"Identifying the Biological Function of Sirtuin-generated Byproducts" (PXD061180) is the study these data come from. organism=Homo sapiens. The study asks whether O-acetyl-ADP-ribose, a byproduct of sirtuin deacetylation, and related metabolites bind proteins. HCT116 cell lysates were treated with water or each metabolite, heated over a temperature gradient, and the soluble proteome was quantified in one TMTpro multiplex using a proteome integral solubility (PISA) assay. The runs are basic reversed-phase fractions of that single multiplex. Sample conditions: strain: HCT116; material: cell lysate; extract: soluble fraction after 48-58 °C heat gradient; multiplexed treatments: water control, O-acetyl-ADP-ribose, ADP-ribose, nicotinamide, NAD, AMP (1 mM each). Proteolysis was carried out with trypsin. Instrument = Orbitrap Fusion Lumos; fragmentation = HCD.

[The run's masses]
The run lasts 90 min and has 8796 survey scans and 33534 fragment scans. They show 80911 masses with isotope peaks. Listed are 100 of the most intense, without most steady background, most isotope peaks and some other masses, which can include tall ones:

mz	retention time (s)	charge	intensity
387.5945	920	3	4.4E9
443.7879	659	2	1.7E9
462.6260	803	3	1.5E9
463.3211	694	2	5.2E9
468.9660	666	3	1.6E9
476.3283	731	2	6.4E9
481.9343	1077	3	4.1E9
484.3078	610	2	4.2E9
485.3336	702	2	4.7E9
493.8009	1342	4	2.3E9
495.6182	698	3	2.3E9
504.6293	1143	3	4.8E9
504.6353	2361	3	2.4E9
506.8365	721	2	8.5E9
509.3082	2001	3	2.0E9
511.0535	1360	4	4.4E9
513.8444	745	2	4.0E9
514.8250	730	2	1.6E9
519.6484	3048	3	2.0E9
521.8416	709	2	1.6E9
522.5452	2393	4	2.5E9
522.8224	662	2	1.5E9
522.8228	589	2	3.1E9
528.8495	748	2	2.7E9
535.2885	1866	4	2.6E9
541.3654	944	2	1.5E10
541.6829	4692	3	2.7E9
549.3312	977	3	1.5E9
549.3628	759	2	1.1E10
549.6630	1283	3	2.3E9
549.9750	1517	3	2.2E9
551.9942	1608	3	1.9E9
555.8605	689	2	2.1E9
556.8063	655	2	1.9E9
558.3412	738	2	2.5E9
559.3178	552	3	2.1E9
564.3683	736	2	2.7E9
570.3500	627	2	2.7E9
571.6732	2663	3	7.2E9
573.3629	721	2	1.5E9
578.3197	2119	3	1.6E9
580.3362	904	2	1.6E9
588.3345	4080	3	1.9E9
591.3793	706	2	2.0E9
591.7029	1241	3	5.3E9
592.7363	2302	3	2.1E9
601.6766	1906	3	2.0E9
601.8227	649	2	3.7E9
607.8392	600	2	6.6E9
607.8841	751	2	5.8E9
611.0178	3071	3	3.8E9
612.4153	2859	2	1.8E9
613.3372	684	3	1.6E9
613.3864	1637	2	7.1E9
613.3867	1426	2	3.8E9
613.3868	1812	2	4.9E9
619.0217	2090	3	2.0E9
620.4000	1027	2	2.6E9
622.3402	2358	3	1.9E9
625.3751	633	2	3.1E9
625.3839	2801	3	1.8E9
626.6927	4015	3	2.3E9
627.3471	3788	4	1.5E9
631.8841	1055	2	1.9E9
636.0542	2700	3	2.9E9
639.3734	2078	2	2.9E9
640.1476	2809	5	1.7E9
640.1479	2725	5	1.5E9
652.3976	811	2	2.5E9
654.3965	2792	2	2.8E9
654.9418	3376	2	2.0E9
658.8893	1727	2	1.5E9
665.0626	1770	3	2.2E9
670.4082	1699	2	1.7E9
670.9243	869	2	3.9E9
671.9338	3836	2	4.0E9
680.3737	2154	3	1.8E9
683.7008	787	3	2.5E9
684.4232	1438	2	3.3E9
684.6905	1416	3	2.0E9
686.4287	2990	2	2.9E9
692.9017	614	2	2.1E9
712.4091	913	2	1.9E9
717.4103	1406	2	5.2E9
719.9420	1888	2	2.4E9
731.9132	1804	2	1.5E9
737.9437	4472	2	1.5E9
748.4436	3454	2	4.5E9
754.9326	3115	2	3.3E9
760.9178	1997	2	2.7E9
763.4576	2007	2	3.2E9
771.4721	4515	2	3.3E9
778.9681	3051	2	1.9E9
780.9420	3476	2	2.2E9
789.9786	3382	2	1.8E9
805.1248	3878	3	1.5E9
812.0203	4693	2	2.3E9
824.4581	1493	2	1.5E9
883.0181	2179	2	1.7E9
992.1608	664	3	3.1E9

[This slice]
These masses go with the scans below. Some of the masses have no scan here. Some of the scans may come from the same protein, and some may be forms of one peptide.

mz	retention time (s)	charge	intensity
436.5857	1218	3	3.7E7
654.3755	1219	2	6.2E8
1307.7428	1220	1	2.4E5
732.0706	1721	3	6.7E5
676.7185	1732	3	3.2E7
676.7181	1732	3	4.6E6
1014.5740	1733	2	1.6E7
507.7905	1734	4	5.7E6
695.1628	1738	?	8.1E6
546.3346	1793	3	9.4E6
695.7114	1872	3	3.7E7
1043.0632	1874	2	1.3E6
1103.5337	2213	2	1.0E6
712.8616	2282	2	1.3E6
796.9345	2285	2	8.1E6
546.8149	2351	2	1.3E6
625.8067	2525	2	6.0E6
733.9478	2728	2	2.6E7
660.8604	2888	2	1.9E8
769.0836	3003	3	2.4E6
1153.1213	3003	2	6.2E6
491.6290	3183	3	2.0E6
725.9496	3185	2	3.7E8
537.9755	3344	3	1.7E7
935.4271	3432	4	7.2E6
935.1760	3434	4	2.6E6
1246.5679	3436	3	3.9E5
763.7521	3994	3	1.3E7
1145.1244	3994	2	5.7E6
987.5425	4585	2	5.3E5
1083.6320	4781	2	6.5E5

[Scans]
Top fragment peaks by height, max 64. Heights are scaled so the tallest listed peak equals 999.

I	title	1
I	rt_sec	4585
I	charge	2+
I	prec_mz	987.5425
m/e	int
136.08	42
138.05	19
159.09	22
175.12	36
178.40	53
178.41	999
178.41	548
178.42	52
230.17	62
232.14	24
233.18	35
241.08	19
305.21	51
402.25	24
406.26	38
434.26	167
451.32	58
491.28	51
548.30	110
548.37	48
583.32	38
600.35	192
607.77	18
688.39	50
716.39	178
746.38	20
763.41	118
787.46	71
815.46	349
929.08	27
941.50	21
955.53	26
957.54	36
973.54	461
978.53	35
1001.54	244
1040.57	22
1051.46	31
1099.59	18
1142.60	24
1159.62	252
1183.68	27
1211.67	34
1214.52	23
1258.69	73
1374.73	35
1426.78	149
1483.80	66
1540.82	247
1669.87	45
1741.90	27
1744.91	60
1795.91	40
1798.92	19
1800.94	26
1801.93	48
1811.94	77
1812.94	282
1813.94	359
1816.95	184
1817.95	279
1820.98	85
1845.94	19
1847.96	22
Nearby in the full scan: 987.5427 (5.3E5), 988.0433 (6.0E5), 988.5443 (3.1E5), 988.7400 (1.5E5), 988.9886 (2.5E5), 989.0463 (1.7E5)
Annotated peaks:
175.12,y1 +R
232.14,y2 +G
402.25,y4 +GL
600.35,y6 +PT
763.41,y7 +Y
973.54,y9 +PI
1159.62,y10 +W
1258.69,y11 +V
1426.78,y13 +PA
1483.80,y14 +G
1540.82,y15 +G
434.26,b1 +[TMTpro]-E
491.28,b2 +G
548.30,b3 +G
716.39,b5 +PA
815.46,b6 +V
1001.54,b7 +W
1211.67,b9 +PI
1374.73,b10 +Y
583.32,y6-NH3
746.38,y7-NH3
955.53,y9-H2O
1142.60,y10-NH3
406.26,a1
688.39,a5
787.46,a6
1183.68,a9
978.53,p-H2O²⁺
136.08,imm Y
159.09,imm W
305.21,cleaved tag
Best candidate: [TMTpro]-EGGPAVWPIYPTGLGR
Confidence: 99%

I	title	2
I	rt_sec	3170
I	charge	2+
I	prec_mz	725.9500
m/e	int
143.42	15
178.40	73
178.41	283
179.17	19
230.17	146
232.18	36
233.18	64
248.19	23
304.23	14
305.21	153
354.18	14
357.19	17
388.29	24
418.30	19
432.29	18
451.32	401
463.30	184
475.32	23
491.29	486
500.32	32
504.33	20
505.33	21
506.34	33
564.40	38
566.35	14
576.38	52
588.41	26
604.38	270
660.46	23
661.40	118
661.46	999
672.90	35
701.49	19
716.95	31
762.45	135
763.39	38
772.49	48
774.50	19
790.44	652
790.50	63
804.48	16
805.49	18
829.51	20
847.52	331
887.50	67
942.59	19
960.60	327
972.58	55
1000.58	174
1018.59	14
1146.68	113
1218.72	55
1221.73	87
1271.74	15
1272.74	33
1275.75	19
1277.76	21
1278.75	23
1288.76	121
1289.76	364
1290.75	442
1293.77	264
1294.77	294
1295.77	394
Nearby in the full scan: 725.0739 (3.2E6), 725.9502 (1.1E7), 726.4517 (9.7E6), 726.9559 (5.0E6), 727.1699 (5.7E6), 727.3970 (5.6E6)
Annotated peaks:
451.32,y1 +K[TMTpro]
564.40,y2 +I
661.46,y3 +P
790.50,y4 +E
847.52,y5 +G
960.60,y6 +L
491.29,b1 +[TMTpro]-W
604.38,b2 +L
661.40,b3 +G
790.44,b4 +E
887.50,b5 +P
1000.58,b6 +I
772.49,y4-H2O
829.51,y5-H2O
942.59,y6-H2O
463.30,a1
576.38,a2
762.45,a4
972.58,a6
716.95,p-H2O²⁺
305.21,cleaved tag
Best candidate: [TMTpro]-WLGEPIK[TMTpro]
Confidence: 99%

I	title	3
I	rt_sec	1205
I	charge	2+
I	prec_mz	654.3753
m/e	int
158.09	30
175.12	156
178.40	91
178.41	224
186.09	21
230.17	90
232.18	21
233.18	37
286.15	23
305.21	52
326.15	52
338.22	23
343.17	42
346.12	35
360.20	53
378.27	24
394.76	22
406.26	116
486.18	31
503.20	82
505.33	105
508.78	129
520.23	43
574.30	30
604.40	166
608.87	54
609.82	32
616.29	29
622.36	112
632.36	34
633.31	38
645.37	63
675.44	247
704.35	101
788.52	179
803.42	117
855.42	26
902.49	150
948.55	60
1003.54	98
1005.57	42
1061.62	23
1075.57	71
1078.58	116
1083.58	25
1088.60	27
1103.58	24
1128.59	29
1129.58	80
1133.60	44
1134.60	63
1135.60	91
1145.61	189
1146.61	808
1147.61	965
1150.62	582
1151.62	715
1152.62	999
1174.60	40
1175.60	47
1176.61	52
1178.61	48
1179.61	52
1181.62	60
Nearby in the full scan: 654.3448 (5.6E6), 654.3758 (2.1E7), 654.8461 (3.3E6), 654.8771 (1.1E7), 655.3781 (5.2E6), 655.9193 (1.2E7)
Annotated peaks:
175.12,y1 +R
360.20,y3 +GQ
520.23,y4 +C[Carbamidomethyl]
633.31,y5 +L
704.35,y6 +A
803.42,y7 +V
902.49,y8 +V
406.26,b1 +[TMTpro]-T
505.33,b2 +V
604.40,b3 +V
675.44,b4 +A
788.52,b5 +L
948.55,b6 +C[Carbamidomethyl]
1005.57,b7 +G
158.09,y1-NH3
286.15,y2-NH3
343.17,y3-NH3
503.20,y4-NH3
616.29,y5-NH3
378.27,a1
645.37,p-H2O²⁺
346.12,C[Carbamidomethyl]GQ internal
305.21,cleaved tag
Best candidate: [TMTpro]-TVVALC[Carbamidomethyl]GQR
Confidence: 99%

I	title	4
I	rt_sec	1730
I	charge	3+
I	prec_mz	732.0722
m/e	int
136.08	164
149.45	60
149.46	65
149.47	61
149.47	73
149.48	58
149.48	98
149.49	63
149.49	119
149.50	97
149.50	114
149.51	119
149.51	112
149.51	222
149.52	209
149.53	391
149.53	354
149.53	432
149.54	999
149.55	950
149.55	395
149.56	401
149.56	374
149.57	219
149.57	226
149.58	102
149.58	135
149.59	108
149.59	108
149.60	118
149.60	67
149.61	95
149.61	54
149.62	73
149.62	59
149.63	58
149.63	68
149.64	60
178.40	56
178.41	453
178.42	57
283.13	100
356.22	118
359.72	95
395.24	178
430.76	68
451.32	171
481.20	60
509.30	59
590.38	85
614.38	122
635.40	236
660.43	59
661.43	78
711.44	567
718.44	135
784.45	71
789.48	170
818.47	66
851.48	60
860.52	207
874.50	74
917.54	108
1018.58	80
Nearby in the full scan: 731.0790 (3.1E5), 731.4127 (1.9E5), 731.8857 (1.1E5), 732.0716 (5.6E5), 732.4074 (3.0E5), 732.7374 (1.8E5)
Annotated peaks:
451.32,y1 +K[TMTpro]
614.38,y2 +Y
711.44,y3 +P
356.22,y3²⁺
874.50,y4 +Y
590.38,b3 +[TMTpro]-VSV
718.44,b4 +Q
789.48,b5 +A
860.52,b6 +A
917.54,b7 +G
1018.58,b8 +T
136.08,imm Y
Best candidate: [TMTpro]-VSVQAAGTQSSYPYK[TMTpro]
Confidence: 99%

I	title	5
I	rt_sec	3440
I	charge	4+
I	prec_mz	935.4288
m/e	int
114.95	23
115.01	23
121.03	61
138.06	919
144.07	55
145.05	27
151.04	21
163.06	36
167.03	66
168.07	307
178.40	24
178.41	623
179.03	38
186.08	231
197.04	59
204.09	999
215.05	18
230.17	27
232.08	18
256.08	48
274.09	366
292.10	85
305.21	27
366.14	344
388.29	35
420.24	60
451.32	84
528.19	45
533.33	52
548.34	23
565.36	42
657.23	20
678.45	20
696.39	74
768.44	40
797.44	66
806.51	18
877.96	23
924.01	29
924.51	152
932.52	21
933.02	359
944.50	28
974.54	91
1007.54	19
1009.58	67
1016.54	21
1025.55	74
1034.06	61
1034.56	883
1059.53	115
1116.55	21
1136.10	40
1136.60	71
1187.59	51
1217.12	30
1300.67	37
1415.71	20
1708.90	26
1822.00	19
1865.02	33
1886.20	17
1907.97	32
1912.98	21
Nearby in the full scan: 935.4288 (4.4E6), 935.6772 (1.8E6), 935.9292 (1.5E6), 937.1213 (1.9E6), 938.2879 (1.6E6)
Annotated peaks:
451.32,y1 +K[TMTpro]
565.36,y2 +N
678.45,y3 +L
806.51,y5 +GA
420.24,b1 +[TMTpro]-D
533.33,b2 +I
696.39,b3 +Y
797.44,b4 +T
944.50,b5 +F
1059.53,b6 +D
1116.55,b7 +G
1187.59,b8 +A
1300.67,b9 +L
548.34,y2-NH3
138.06,HexNAc fragment
144.07,HexNAc fragment
168.07,HexNAc-2H2O
186.08,HexNAc-H2O
204.09,HexNAc
274.09,NeuAc-H2O
292.10,NeuAc
366.14,HexHexNAc
528.19,Hex2HexNAc
657.23,HexHexNAcNeuAc
933.02,Y0²⁺
1034.56,Y1²⁺
1136.10,Y2²⁺
1217.12,Y3²⁺
1865.02,Y0
305.21,cleaved tag
1136.60,Y2²⁺ iso1
Best candidate: [TMTpro]-DIYTFDGALN[Glycan:HexNAc3Hex6NeuAc1]K[TMTpro] picked at isotope +1
Confidence: 90%

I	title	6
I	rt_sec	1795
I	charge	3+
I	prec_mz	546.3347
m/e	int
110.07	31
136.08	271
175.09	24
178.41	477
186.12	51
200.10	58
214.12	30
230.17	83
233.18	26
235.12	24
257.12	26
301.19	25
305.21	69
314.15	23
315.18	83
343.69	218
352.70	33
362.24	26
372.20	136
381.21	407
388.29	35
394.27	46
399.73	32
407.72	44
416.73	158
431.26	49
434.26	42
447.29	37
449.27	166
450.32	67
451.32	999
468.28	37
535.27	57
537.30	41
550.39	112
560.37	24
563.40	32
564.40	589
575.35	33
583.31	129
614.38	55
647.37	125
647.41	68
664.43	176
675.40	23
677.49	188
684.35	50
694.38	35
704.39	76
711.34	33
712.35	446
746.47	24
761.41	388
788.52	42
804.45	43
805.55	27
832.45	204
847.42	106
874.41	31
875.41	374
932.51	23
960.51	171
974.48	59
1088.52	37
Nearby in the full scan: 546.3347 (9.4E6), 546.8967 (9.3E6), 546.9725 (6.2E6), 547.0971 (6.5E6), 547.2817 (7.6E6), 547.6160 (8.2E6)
Annotated peaks:
451.32,y1 +K[TMTpro]
564.40,y2 +L
677.49,y3 +L
805.55,y4 +Q
362.24,b1 +[TMTpro]-G
449.27,b2 +S
647.37,b4 +PT
704.39,b5 +G
761.41,b6 +G
832.45,b7 +A
960.51,b8 +Q
788.52,y4-NH3
431.26,b2-H2O
804.45,a7
932.51,a8
257.12,GAQ internal
314.15,GGAQ internal
305.21,cleaved tag
Best candidate: [TMTpro]-GSPTGGAQLLK[TMTpro]
Confidence: 99%

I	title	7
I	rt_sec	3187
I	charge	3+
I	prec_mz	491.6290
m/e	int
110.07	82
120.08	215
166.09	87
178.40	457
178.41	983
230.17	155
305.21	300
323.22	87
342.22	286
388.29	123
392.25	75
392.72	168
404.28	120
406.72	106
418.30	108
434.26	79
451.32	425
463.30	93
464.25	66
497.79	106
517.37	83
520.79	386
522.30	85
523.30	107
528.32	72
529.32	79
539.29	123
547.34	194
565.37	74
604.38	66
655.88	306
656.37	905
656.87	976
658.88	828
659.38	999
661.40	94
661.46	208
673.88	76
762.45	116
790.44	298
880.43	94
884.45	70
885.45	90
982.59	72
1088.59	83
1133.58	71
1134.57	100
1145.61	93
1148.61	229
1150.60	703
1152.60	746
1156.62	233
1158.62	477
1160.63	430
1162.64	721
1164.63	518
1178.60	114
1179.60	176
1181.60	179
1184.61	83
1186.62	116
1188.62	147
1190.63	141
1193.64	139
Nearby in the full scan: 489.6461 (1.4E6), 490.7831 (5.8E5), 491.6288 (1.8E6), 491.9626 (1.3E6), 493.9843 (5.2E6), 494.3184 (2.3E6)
Annotated peaks:
451.32,y1 +K[TMTpro]
661.46,y3 +PI
982.59,y6 +LGE[Cation:Na]
604.38,b2 +[TMTpro]-WL
661.40,b3 +G
463.30,a1
305.21,cleaved tag
Best candidate: [TMTpro]-WLGEPIK[TMTpro], carrying a sodium ion in place of a proton (+21.982 Da) at an undetermined site
Confidence: 40%

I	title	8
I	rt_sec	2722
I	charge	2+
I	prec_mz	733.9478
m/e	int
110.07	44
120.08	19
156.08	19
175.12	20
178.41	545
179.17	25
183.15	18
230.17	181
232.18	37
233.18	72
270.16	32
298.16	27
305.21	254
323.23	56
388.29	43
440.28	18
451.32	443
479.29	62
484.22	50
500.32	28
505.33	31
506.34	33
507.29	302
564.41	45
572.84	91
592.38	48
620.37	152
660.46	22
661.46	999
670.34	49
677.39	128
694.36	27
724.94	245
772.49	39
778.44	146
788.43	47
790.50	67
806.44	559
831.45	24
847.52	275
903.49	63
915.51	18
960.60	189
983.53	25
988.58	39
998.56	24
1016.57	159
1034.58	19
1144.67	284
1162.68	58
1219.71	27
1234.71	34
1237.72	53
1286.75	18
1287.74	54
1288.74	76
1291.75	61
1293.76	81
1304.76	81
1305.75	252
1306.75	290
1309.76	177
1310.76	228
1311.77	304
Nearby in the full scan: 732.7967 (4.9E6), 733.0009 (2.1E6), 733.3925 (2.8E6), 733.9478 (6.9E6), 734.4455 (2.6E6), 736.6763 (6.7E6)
Compared with scan 2, this peptide measures about 16.00 Da heavier. The peaks in common include scan 2's y1, y2, y3, y4, y5 and y6. Shifted by that mass: scan 2's b1 to 507.29, b2 to 620.37, b3 to 677.39, b4 to 806.44, b5 to 903.49.
Annotated peaks:
451.32,y1 +K[TMTpro]
564.41,y2 +I
661.46,y3 +P
790.50,y4 +E
847.52,y5 +G
960.60,y6 +L
507.29,b1 +[TMTpro]-W[Oxidation]
620.37,b2 +L
677.39,b3 +G
806.44,b4 +E
903.49,b5 +P
1016.57,b6 +I
772.49,y4-H2O
788.43,b4-H2O
998.56,b6-H2O
479.29,a1
592.38,a2
778.44,a4
988.58,a6
724.94,p-H2O²⁺
305.21,cleaved tag
Best candidate: [TMTpro]-W[Oxidation]LGEPIK[TMTpro]
Confidence: 90%

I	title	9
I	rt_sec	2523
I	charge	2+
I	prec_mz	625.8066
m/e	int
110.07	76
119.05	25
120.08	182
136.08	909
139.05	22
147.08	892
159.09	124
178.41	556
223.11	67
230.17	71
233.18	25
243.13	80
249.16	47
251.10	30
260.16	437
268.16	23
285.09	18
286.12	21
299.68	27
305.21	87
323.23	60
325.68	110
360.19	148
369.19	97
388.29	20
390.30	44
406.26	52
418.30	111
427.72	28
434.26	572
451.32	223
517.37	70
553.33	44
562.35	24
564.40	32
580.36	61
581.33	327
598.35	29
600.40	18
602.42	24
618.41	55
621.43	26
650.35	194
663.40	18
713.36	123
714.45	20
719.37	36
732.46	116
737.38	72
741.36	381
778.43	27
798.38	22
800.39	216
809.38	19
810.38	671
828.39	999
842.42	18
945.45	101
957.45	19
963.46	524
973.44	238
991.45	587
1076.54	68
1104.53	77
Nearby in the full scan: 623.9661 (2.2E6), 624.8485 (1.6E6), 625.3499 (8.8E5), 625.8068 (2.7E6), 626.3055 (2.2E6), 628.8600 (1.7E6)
Annotated peaks:
147.08,y1 +Q
260.16,y2 +L
434.26,b1 +[TMTpro]-E
581.33,b2 +F
741.36,b3 +C[Carbamidomethyl]
828.39,b4 +S
991.45,b5 +Y
1104.53,b6 +L
243.13,y2-NH3
810.38,b4-H2O
973.44,b5-H2O
406.26,a1
553.33,a2
713.36,a3
800.39,a4
963.46,a5
1076.54,a6
223.11,SY-CO internal
251.10,SY internal
120.08,imm F
136.08,imm Y
305.21,cleaved tag
Best candidate: [TMTpro]-EFC[Carbamidomethyl]SYLQ
Confidence: 98%

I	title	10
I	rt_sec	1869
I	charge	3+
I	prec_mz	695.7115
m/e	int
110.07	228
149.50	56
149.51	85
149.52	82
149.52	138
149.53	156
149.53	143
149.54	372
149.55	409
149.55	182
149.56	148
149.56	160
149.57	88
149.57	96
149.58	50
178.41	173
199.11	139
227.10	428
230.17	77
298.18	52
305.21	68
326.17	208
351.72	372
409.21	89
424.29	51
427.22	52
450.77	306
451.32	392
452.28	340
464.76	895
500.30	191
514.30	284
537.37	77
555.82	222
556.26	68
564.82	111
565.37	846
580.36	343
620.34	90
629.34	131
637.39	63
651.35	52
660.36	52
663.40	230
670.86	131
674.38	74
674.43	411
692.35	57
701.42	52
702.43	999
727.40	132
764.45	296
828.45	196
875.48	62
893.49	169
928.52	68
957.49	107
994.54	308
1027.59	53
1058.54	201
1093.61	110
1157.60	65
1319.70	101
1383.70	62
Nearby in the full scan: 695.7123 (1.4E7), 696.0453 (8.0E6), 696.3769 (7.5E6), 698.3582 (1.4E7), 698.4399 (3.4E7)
Annotated peaks:
451.32,y1 +K[TMTpro]
580.36,y2 +E
727.40,y3 +M[Oxidation]
828.45,y4 +T
957.49,y5 +E
1058.54,y6 +T
1157.60,y7 +V
1383.70,y9 +PE
692.35,y9²⁺
452.28,b1 +[TMTpro]-F
565.37,b2 +L
702.43,b3 +H
351.72,b3²⁺
928.52,b5 +PE
464.76,b5²⁺
1027.59,b6 +V
514.30,b6²⁺
564.82,b7²⁺ +T
629.34,b8²⁺ +E
663.40,y3-CH4SO
764.45,y4-CH4SO
893.49,y5-CH4SO
994.54,y6-CH4SO
1093.61,y7-CH4SO
1319.70,y9-CH4SO
660.36,y9-CH4SO²⁺
555.82,b7-H2O²⁺
620.34,b8-H2O²⁺
670.86,b9-H2O²⁺
424.29,a1
537.37,a2
674.43,a3
674.38,p-CH4SO³⁺
199.11,PE-CO internal
227.10,PE internal
326.17,PEV internal
427.22,PEVT internal
556.26,PEVTE internal
110.07,imm H
305.21,cleaved tag
Best candidate: [TMTpro]-FLHPEVTETM[Oxidation]EK[TMTpro]
Confidence: 99%

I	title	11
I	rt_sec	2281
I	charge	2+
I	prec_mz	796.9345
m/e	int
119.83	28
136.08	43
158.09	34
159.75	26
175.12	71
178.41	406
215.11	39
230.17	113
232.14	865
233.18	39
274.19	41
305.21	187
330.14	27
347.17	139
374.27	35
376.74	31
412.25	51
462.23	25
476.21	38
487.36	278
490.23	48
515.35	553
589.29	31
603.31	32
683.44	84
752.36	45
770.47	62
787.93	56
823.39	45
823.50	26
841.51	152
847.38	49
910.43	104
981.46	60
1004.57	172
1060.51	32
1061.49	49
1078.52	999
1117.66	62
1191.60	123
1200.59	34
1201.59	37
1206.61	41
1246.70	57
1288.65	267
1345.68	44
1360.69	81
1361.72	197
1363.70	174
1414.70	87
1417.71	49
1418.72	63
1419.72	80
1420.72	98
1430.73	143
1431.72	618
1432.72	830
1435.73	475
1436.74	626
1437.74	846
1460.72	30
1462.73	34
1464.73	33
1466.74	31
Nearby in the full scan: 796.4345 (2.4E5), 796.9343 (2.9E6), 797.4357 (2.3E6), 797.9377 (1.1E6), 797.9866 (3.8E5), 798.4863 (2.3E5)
Annotated peaks:
175.12,y1 +R
232.14,y2 +G
347.17,y3 +D
476.21,y4 +E
589.29,y5 +I
752.36,y6 +Y
823.39,y7 +A
910.43,y8 +S
981.46,y9 +A
1078.52,y10 +P
1191.60,y11 +L
515.35,b2 +[TMTpro]-PL
683.44,b4 +PA
770.47,b5 +S
841.51,b6 +A
1004.57,b7 +Y
1117.66,b8 +I
1246.70,b9 +E
1361.72,b10 +D
158.09,y1-NH3
215.11,y2-NH3
330.14,y3-NH3
1060.51,y10-H2O
1061.49,y10-NH3
823.50,b6-H2O
374.27,a1
487.36,a2
787.93,p-H2O²⁺
490.23,PASAY internal
603.31,PASAYI internal
136.08,imm Y
305.21,cleaved tag
Best candidate: [TMTpro]-PLPASAYIEDGR
Confidence: 99%

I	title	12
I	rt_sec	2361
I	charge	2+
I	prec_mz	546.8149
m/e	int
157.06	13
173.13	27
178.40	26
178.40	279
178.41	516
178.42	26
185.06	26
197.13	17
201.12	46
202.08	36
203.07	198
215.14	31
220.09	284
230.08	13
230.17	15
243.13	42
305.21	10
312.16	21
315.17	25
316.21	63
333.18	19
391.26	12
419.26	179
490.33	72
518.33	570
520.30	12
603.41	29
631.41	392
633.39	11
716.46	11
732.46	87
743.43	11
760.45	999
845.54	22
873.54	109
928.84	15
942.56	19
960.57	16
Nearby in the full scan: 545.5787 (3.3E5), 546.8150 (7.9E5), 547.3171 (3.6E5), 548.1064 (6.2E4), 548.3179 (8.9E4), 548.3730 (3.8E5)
Annotated peaks:
220.09,y2 +SN
333.18,y3 +L
419.26,b1 +[TMTpro]-N
518.33,b2 +V
631.41,b3 +L
760.45,b4 +E
873.54,b5 +L
960.57,b6 +S
202.08,y2-H2O
203.07,y2-NH3
315.17,y3-H2O
743.43,b4-NH3
942.56,b6-H2O
391.26,a1
490.33,a2
603.41,a3
732.46,a4
845.54,a5
173.13,LS-CO internal
201.12,LS internal
215.14,LE-CO internal
243.13,LE internal
305.21,cleaved tag
Best candidate: [TMTpro]-NVLELSN
Confidence: 99%

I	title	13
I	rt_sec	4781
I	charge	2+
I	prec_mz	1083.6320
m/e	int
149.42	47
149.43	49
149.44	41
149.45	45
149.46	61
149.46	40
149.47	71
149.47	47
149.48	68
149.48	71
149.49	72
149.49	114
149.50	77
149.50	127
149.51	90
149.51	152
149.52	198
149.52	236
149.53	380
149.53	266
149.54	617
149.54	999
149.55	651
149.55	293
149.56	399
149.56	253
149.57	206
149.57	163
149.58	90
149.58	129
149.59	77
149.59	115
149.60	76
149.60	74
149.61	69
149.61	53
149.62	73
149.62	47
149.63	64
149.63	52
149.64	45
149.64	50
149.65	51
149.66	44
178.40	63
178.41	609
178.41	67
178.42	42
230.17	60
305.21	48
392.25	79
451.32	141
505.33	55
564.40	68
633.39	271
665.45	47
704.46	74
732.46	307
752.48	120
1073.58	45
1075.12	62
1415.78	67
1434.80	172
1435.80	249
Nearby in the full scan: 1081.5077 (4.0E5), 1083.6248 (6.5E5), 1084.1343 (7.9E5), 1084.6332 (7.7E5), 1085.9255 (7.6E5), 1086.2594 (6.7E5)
Annotated peaks:
451.32,y1 +K[TMTpro]
564.40,y2 +L
665.45,y3 +T
752.48,y4 +S
1434.80,y10
392.25,b1 +[TMTpro]-S
505.33,b2 +L
633.39,b3 +Q
732.46,b4 +V
1073.58,b7 +PED
704.46,a4
1075.12,p-NH3²⁺
305.21,cleaved tag
1435.80,y10 iso1
Best candidate: [TMTpro]-SLQVPEDELVSTLK[TMTpro]
Confidence: 90%

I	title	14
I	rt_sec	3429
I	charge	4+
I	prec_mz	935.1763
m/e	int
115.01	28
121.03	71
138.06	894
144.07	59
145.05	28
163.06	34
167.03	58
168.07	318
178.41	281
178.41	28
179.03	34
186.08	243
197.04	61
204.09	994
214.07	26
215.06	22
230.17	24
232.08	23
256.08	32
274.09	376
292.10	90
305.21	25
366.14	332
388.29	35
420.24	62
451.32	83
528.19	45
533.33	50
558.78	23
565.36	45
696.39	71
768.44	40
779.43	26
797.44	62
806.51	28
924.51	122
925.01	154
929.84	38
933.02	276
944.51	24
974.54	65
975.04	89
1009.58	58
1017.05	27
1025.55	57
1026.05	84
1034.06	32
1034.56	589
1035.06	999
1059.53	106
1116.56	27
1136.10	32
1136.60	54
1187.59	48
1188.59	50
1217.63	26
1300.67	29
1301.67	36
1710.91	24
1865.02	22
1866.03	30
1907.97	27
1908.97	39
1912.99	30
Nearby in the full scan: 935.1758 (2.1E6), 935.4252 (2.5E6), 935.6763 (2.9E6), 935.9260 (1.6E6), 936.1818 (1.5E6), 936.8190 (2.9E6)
Annotated peaks:
451.32,y1 +K[TMTpro]
565.36,y2 +N
806.51,y5 +GAL
420.24,b1 +[TMTpro]-D
533.33,b2 +I
696.39,b3 +Y
797.44,b4 +T
944.51,b5 +F
1059.53,b6 +D
1116.56,b7 +G
1187.59,b8 +A
1300.67,b9 +L
779.43,b4-H2O
138.06,HexNAc fragment
144.07,HexNAc fragment
168.07,HexNAc-2H2O
186.08,HexNAc-H2O
204.09,HexNAc
274.09,NeuAc-H2O
292.10,NeuAc
366.14,HexHexNAc
528.19,Hex2HexNAc
933.02,Y0²⁺
1034.56,Y1²⁺
1136.10,Y2²⁺
1865.02,Y0
305.21,cleaved tag
1035.06,Y1²⁺ iso1
1136.60,Y2²⁺ iso1
1188.59,b8 iso1
1301.67,b9 iso1
1866.03,Y0 iso1
Best candidate: [TMTpro]-DIYTFDGALN[Glycan:HexNAc3Hex6NeuAc1]K[TMTpro]
Confidence: 90%

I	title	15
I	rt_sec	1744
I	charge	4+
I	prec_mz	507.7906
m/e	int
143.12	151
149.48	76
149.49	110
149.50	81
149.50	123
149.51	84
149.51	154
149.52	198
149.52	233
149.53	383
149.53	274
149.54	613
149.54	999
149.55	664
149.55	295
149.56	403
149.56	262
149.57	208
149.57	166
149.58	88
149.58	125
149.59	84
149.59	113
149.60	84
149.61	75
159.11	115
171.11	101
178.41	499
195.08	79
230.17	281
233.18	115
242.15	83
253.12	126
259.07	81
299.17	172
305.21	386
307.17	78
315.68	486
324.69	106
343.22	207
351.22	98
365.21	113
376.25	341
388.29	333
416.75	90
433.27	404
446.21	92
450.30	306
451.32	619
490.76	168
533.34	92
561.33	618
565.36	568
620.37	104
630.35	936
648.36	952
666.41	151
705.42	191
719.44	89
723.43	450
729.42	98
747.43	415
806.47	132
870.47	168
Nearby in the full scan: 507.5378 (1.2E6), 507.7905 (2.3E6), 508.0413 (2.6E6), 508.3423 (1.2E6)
Annotated peaks:
451.32,y1 +K[TMTpro]
565.36,y2 +N
666.41,y3 +T
723.43,y4 +G
870.47,y5 +M[Oxidation]
376.25,b1 +[TMTpro]-A
433.27,b2 +G
561.33,b3 +Q
648.36,b4 +S
747.43,b5 +V
705.42,y4-H2O
806.47,y5-CH4SO
490.76,y6-H2O²⁺
630.35,b4-H2O
729.42,b5-H2O
533.34,a3
620.37,a4
719.44,a5
299.17,GLQ internal
446.21,GLQM[Oxidation] internal
305.21,cleaved tag
Best candidate: [TMTpro]-AGQSVIGLQM[Oxidation]GTNK[TMTpro]
Confidence: 99%

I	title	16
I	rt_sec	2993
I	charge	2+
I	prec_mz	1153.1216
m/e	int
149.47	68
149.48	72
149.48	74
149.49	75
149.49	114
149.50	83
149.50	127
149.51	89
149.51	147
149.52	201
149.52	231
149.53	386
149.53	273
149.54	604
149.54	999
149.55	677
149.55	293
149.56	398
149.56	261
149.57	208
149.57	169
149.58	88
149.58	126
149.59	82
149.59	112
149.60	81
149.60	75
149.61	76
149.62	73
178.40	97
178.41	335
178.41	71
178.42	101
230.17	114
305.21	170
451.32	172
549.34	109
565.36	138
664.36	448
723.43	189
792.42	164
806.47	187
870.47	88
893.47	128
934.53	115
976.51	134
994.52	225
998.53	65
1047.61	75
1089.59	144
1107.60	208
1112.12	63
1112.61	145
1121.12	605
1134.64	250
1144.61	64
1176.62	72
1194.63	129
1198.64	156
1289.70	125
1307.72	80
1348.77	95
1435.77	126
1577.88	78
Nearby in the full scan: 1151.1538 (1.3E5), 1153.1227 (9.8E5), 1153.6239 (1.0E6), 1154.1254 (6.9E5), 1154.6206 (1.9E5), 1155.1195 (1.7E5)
Annotated peaks:
451.32,y1 +K[TMTpro]
565.36,y2 +N
723.43,y4 +GT
870.47,y5 +M[Oxidation]
998.53,y6 +Q
1198.64,y8 +SL
549.34,b2 +[TMTpro]-PF
664.36,b3 +D
792.42,b4 +Q
893.47,b5 +T
994.52,b6 +T
1107.60,b7 +I
1194.63,b8 +S
1307.72,b9 +L
1435.77,b10 +Q
806.47,y5-CH4SO
934.53,y6-CH4SO
1047.61,y7-CH4SO
1134.64,y8-CH4SO
1348.77,y10-CH4SO
1577.88,y12-CH4SO
976.51,b6-H2O
1089.59,b7-H2O
1176.62,b8-H2O
1289.70,b9-H2O
1121.12,p-CH4SO²⁺
1144.61,p-NH3²⁺
305.21,cleaved tag
Best candidate: [TMTpro]-PFDQTTISLQM[Oxidation]GTNK[TMTpro]
Confidence: 99%

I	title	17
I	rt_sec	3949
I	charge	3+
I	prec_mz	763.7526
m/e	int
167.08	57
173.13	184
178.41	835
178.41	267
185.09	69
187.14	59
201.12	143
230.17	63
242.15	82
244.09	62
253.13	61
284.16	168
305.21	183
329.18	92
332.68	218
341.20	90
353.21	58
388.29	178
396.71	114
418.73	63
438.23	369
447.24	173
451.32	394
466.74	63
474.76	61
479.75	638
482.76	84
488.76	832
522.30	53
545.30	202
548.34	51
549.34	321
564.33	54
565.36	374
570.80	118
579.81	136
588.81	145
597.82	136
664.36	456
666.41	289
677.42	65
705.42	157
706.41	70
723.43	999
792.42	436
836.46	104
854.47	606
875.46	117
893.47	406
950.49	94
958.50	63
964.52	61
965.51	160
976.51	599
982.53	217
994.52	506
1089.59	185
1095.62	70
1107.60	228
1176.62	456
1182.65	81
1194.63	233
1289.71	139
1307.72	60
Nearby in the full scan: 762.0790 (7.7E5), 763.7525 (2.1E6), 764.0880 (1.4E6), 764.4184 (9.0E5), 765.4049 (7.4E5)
Relative to scan 16, the neutral mass is about 15.99 Da lighter. The peaks in common include that scan's b5, b6, b7, b8, b9, y1, y2 and y4. Moved by the same mass: that scan's y5 to 854.47, y6 to 982.53, y8 to 1182.65.
Annotated peaks:
451.32,y1 +K[TMTpro]
565.36,y2 +N
666.41,y3 +T
723.43,y4 +G
854.47,y5 +M
982.53,y6 +Q
1095.62,y7 +L
1182.65,y8 +S
549.34,b2 +[TMTpro]-PF
664.36,b3 +D
792.42,b4 +Q
893.47,b5 +T
994.52,b6 +T
1107.60,b7 +I
1194.63,b8 +S
1307.72,b9 +L
548.34,y2-NH3
705.42,y4-H2O
706.41,y4-NH3
353.21,y4-H2O²⁺
836.46,y5-H2O
418.73,y5-H2O²⁺
964.52,y6-H2O
965.51,y6-NH3
482.76,y6-H2O²⁺
875.46,b5-H2O
976.51,b6-H2O
1089.59,b7-H2O
1176.62,b8-H2O
1289.71,b9-H2O
173.13,IS-CO internal
201.12,IS internal
242.15,LQ internal
244.09,DQ internal
329.18,SLQ internal
305.21,cleaved tag
Best candidate: [TMTpro]-PFDQTTISLQMGTNK[TMTpro]
Confidence: 99%

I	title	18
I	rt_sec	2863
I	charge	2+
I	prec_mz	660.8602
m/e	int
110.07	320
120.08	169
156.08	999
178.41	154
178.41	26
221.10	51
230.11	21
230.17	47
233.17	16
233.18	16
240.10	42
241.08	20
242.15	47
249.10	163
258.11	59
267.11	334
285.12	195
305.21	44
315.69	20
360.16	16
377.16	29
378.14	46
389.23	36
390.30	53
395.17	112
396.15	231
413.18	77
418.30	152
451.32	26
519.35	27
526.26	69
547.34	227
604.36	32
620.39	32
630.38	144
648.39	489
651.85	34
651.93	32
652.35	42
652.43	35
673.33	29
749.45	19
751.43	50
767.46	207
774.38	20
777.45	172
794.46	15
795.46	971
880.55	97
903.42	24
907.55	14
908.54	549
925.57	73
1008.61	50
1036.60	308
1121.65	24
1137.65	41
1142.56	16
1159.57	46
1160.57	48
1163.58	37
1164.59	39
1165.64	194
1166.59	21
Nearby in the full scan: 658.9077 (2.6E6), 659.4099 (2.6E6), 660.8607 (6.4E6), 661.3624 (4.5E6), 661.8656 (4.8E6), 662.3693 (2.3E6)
Annotated peaks:
156.08,y1 +H
285.12,y2 +E
413.18,y3 +Q
526.26,y4 +I
673.33,y5 +F
774.38,y6 +T
903.42,y7 +E
418.30,b1 +[TMTpro]-L
547.34,b2 +E
648.39,b3 +T
795.46,b4 +F
908.54,b5 +I
1036.60,b6 +Q
1165.64,b7 +E
267.11,y2-H2O
395.17,y3-H2O
396.15,y3-NH3
630.38,b3-H2O
777.45,b4-H2O
390.30,a1
519.35,a2
620.39,a3
767.46,a4
880.55,a5
1008.61,a6
1137.65,a7
651.85,p-H2O²⁺
652.35,p-NH3²⁺
230.11,QE-CO internal
240.10,QE-H2O internal
242.15,IQ internal
258.11,QE internal
110.07,imm H
120.08,imm F
305.21,cleaved tag
Best candidate: [TMTpro]-LETFIQEH
Confidence: 99%

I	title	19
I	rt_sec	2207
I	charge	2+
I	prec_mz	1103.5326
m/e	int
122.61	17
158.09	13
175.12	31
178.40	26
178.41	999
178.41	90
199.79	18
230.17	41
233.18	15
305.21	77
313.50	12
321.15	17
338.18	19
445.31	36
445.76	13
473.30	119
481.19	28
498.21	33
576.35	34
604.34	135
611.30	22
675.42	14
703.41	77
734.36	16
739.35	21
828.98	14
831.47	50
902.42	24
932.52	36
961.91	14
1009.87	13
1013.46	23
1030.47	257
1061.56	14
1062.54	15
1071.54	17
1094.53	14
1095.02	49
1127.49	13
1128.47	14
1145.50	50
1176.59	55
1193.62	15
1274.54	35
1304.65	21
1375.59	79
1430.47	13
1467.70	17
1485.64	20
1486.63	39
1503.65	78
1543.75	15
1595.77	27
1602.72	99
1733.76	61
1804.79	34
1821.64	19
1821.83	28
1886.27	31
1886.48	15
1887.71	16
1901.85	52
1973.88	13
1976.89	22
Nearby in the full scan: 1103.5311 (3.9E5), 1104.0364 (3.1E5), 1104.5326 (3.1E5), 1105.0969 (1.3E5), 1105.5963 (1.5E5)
Annotated peaks:
175.12,y1 +R
338.18,y2 +Y
498.21,y3 +C[Carbamidomethyl]
611.30,y4 +L
739.35,y5 +Q
902.42,y6 +Y
1030.47,y7 +Q
1145.50,y8 +D
1274.54,y9 +E
1375.59,y10 +T
1503.65,y11 +Q
1602.72,y12 +V
1733.76,y13 +M
1804.79,y14 +A
473.30,b2 +[TMTpro]-PA
604.34,b3 +M
703.41,b4 +V
831.47,b5 +Q
932.52,b6 +T
1061.56,b7 +E
1176.59,b8 +D
1304.65,b9 +Q
1467.70,b10 +Y
1595.77,b11 +Q
158.09,y1-NH3
321.15,y2-NH3
481.19,y3-NH3
1127.49,y8-H2O
1128.47,y8-NH3
1485.64,y11-H2O
1486.63,y11-NH3
445.31,a2
576.35,a3
675.42,a4
1094.53,p-H2O²⁺
1095.02,p-NH3²⁺
305.21,cleaved tag
Best candidate: [TMTpro]-PAMVQTEDQYQLC[Carbamidomethyl]YR
Confidence: 99%

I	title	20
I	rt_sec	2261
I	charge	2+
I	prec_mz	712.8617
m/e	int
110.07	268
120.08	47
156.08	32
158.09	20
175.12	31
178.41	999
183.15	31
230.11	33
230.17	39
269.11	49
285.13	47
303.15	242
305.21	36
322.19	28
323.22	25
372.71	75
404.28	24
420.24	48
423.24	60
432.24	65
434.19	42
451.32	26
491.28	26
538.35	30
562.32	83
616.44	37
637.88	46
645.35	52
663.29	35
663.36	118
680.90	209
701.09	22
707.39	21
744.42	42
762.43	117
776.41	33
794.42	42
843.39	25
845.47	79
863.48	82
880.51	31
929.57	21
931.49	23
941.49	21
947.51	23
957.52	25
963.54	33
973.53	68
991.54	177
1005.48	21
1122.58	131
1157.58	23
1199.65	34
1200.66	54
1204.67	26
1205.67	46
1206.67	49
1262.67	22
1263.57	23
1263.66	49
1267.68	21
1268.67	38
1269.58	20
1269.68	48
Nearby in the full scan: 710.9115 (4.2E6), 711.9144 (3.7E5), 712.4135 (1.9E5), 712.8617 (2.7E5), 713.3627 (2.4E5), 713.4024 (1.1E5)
Annotated peaks:
303.15,y2 +HF
434.19,y3 +M
663.29,y5 +TQ
1005.48,y9
420.24,b1 +[TMTpro]-D
491.28,b2 +A
562.32,b3 +A
663.36,b4 +T
762.43,b5 +V
863.48,b6 +T
991.54,b7 +Q
1122.58,b8 +M
285.13,y2-H2O
645.35,b4-H2O
744.42,b5-H2O
845.47,b6-H2O
973.53,b7-H2O
963.54,a7
110.07,imm H
120.08,imm F
305.21,cleaved tag
Best candidate: [TMTpro]-DAATVTQMHF
Confidence: 99%

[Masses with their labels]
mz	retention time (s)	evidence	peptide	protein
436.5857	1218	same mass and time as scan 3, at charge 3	[TMTpro]-TVVALC[Carbamidomethyl]GQR	CD151
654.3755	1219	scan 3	[TMTpro]-TVVALC[Carbamidomethyl]GQR	CD151
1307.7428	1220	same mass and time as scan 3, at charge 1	[TMTpro]-TVVALC[Carbamidomethyl]GQR	CD151
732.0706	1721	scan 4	[TMTpro]-VSVQAAGTQSSYPYK[TMTpro]	RBKS
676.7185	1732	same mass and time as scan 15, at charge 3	[TMTpro]-AGQSVIGLQM[Oxidation]GTNK[TMTpro]	CNN3
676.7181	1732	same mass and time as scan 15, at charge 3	[TMTpro]-AGQSVIGLQM[Oxidation]GTNK[TMTpro]	CNN3
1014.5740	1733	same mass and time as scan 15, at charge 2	[TMTpro]-AGQSVIGLQM[Oxidation]GTNK[TMTpro]	CNN3
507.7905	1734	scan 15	[TMTpro]-AGQSVIGLQM[Oxidation]GTNK[TMTpro]	CNN3
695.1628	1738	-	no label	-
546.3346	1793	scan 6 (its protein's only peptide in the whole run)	[TMTpro]-GSPTGGAQLLK[TMTpro]	RRP1B (rests on one peptide)
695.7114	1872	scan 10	[TMTpro]-FLHPEVTETM[Oxidation]EK[TMTpro]	UBL4A
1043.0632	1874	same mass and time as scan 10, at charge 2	[TMTpro]-FLHPEVTETM[Oxidation]EK[TMTpro]	UBL4A
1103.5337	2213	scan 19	[TMTpro]-PAMVQTEDQYQLC[Carbamidomethyl]YR	PTPRF
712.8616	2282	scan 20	[TMTpro]-DAATVTQMHF	LLGL1
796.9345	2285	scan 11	[TMTpro]-PLPASAYIEDGR	PTPRF
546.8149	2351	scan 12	[TMTpro]-NVLELSN	PTPRF
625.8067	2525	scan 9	[TMTpro]-EFC[Carbamidomethyl]SYLQ	PRMT5
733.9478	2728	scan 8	[TMTpro]-W[Oxidation]LGEPIK[TMTpro]	PRMT5
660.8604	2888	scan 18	[TMTpro]-LETFIQEH	CD151
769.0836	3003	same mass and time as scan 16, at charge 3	[TMTpro]-PFDQTTISLQM[Oxidation]GTNK[TMTpro]	CNN3
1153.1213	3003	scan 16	[TMTpro]-PFDQTTISLQM[Oxidation]GTNK[TMTpro]	CNN3
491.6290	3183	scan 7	[TMTpro]-WLGEPIK[TMTpro] + a sodium ion in place of a proton (+21.982 Da) (site open) (only a guess)	PRMT5, if the peptide is right
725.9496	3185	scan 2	[TMTpro]-WLGEPIK[TMTpro]	PRMT5
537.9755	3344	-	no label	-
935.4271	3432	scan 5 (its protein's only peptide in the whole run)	[TMTpro]-DIYTFDGALN[Glycan:HexNAc3Hex6NeuAc1]K[TMTpro] picked at isotope +1	CD47 (rests on one peptide)
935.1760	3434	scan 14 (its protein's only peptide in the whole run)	[TMTpro]-DIYTFDGALN[Glycan:HexNAc3Hex6NeuAc1]K[TMTpro]	CD47 (rests on one peptide)
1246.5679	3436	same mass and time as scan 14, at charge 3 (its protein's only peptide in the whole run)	[TMTpro]-DIYTFDGALN[Glycan:HexNAc3Hex6NeuAc1]K[TMTpro]	CD47 (rests on one peptide)
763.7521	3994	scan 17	[TMTpro]-PFDQTTISLQMGTNK[TMTpro]	CNN3
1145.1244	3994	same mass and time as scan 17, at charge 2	[TMTpro]-PFDQTTISLQMGTNK[TMTpro]	CNN3
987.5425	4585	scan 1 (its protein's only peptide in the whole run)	[TMTpro]-EGGPAVWPIYPTGLGR	POGLUT1 (rests on one peptide)
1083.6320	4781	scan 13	[TMTpro]-SLQVPEDELVSTLK[TMTpro]	UBL4A

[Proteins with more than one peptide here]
- Scans 2, 8 and 9: 2 peptides of Protein arginine N-methyltransferase 5 (PRMT5, O14744). These scans cover residues 221-227 and 276-282 of its 637 residues. Scan 7 may belong here too.
- Scans 3 and 18: 2 peptides of CD151 antigen (CD151, P48509). These scans cover residues 187-195 and 212-219 of its 253 residues.
- Scans 10 and 13: 2 peptides of Ubiquitin-like protein 4A (UBL4A, P11441). These scans cover residues 14-27 and 142-153 of its 157 residues.
- Scans 11, 12 and 19: 3 peptides of Receptor-type tyrosine-protein phosphatase F (PTPRF, P10586). These scans cover residues 283-289, 1104-1115 and 1879-1893 of its 1907 residues.
- Scans 15, 16 and 17: 2 peptides of Calponin-3 (CNN3, Q15417). These scans cover residues 159-172 and 198-212 of its 329 residues.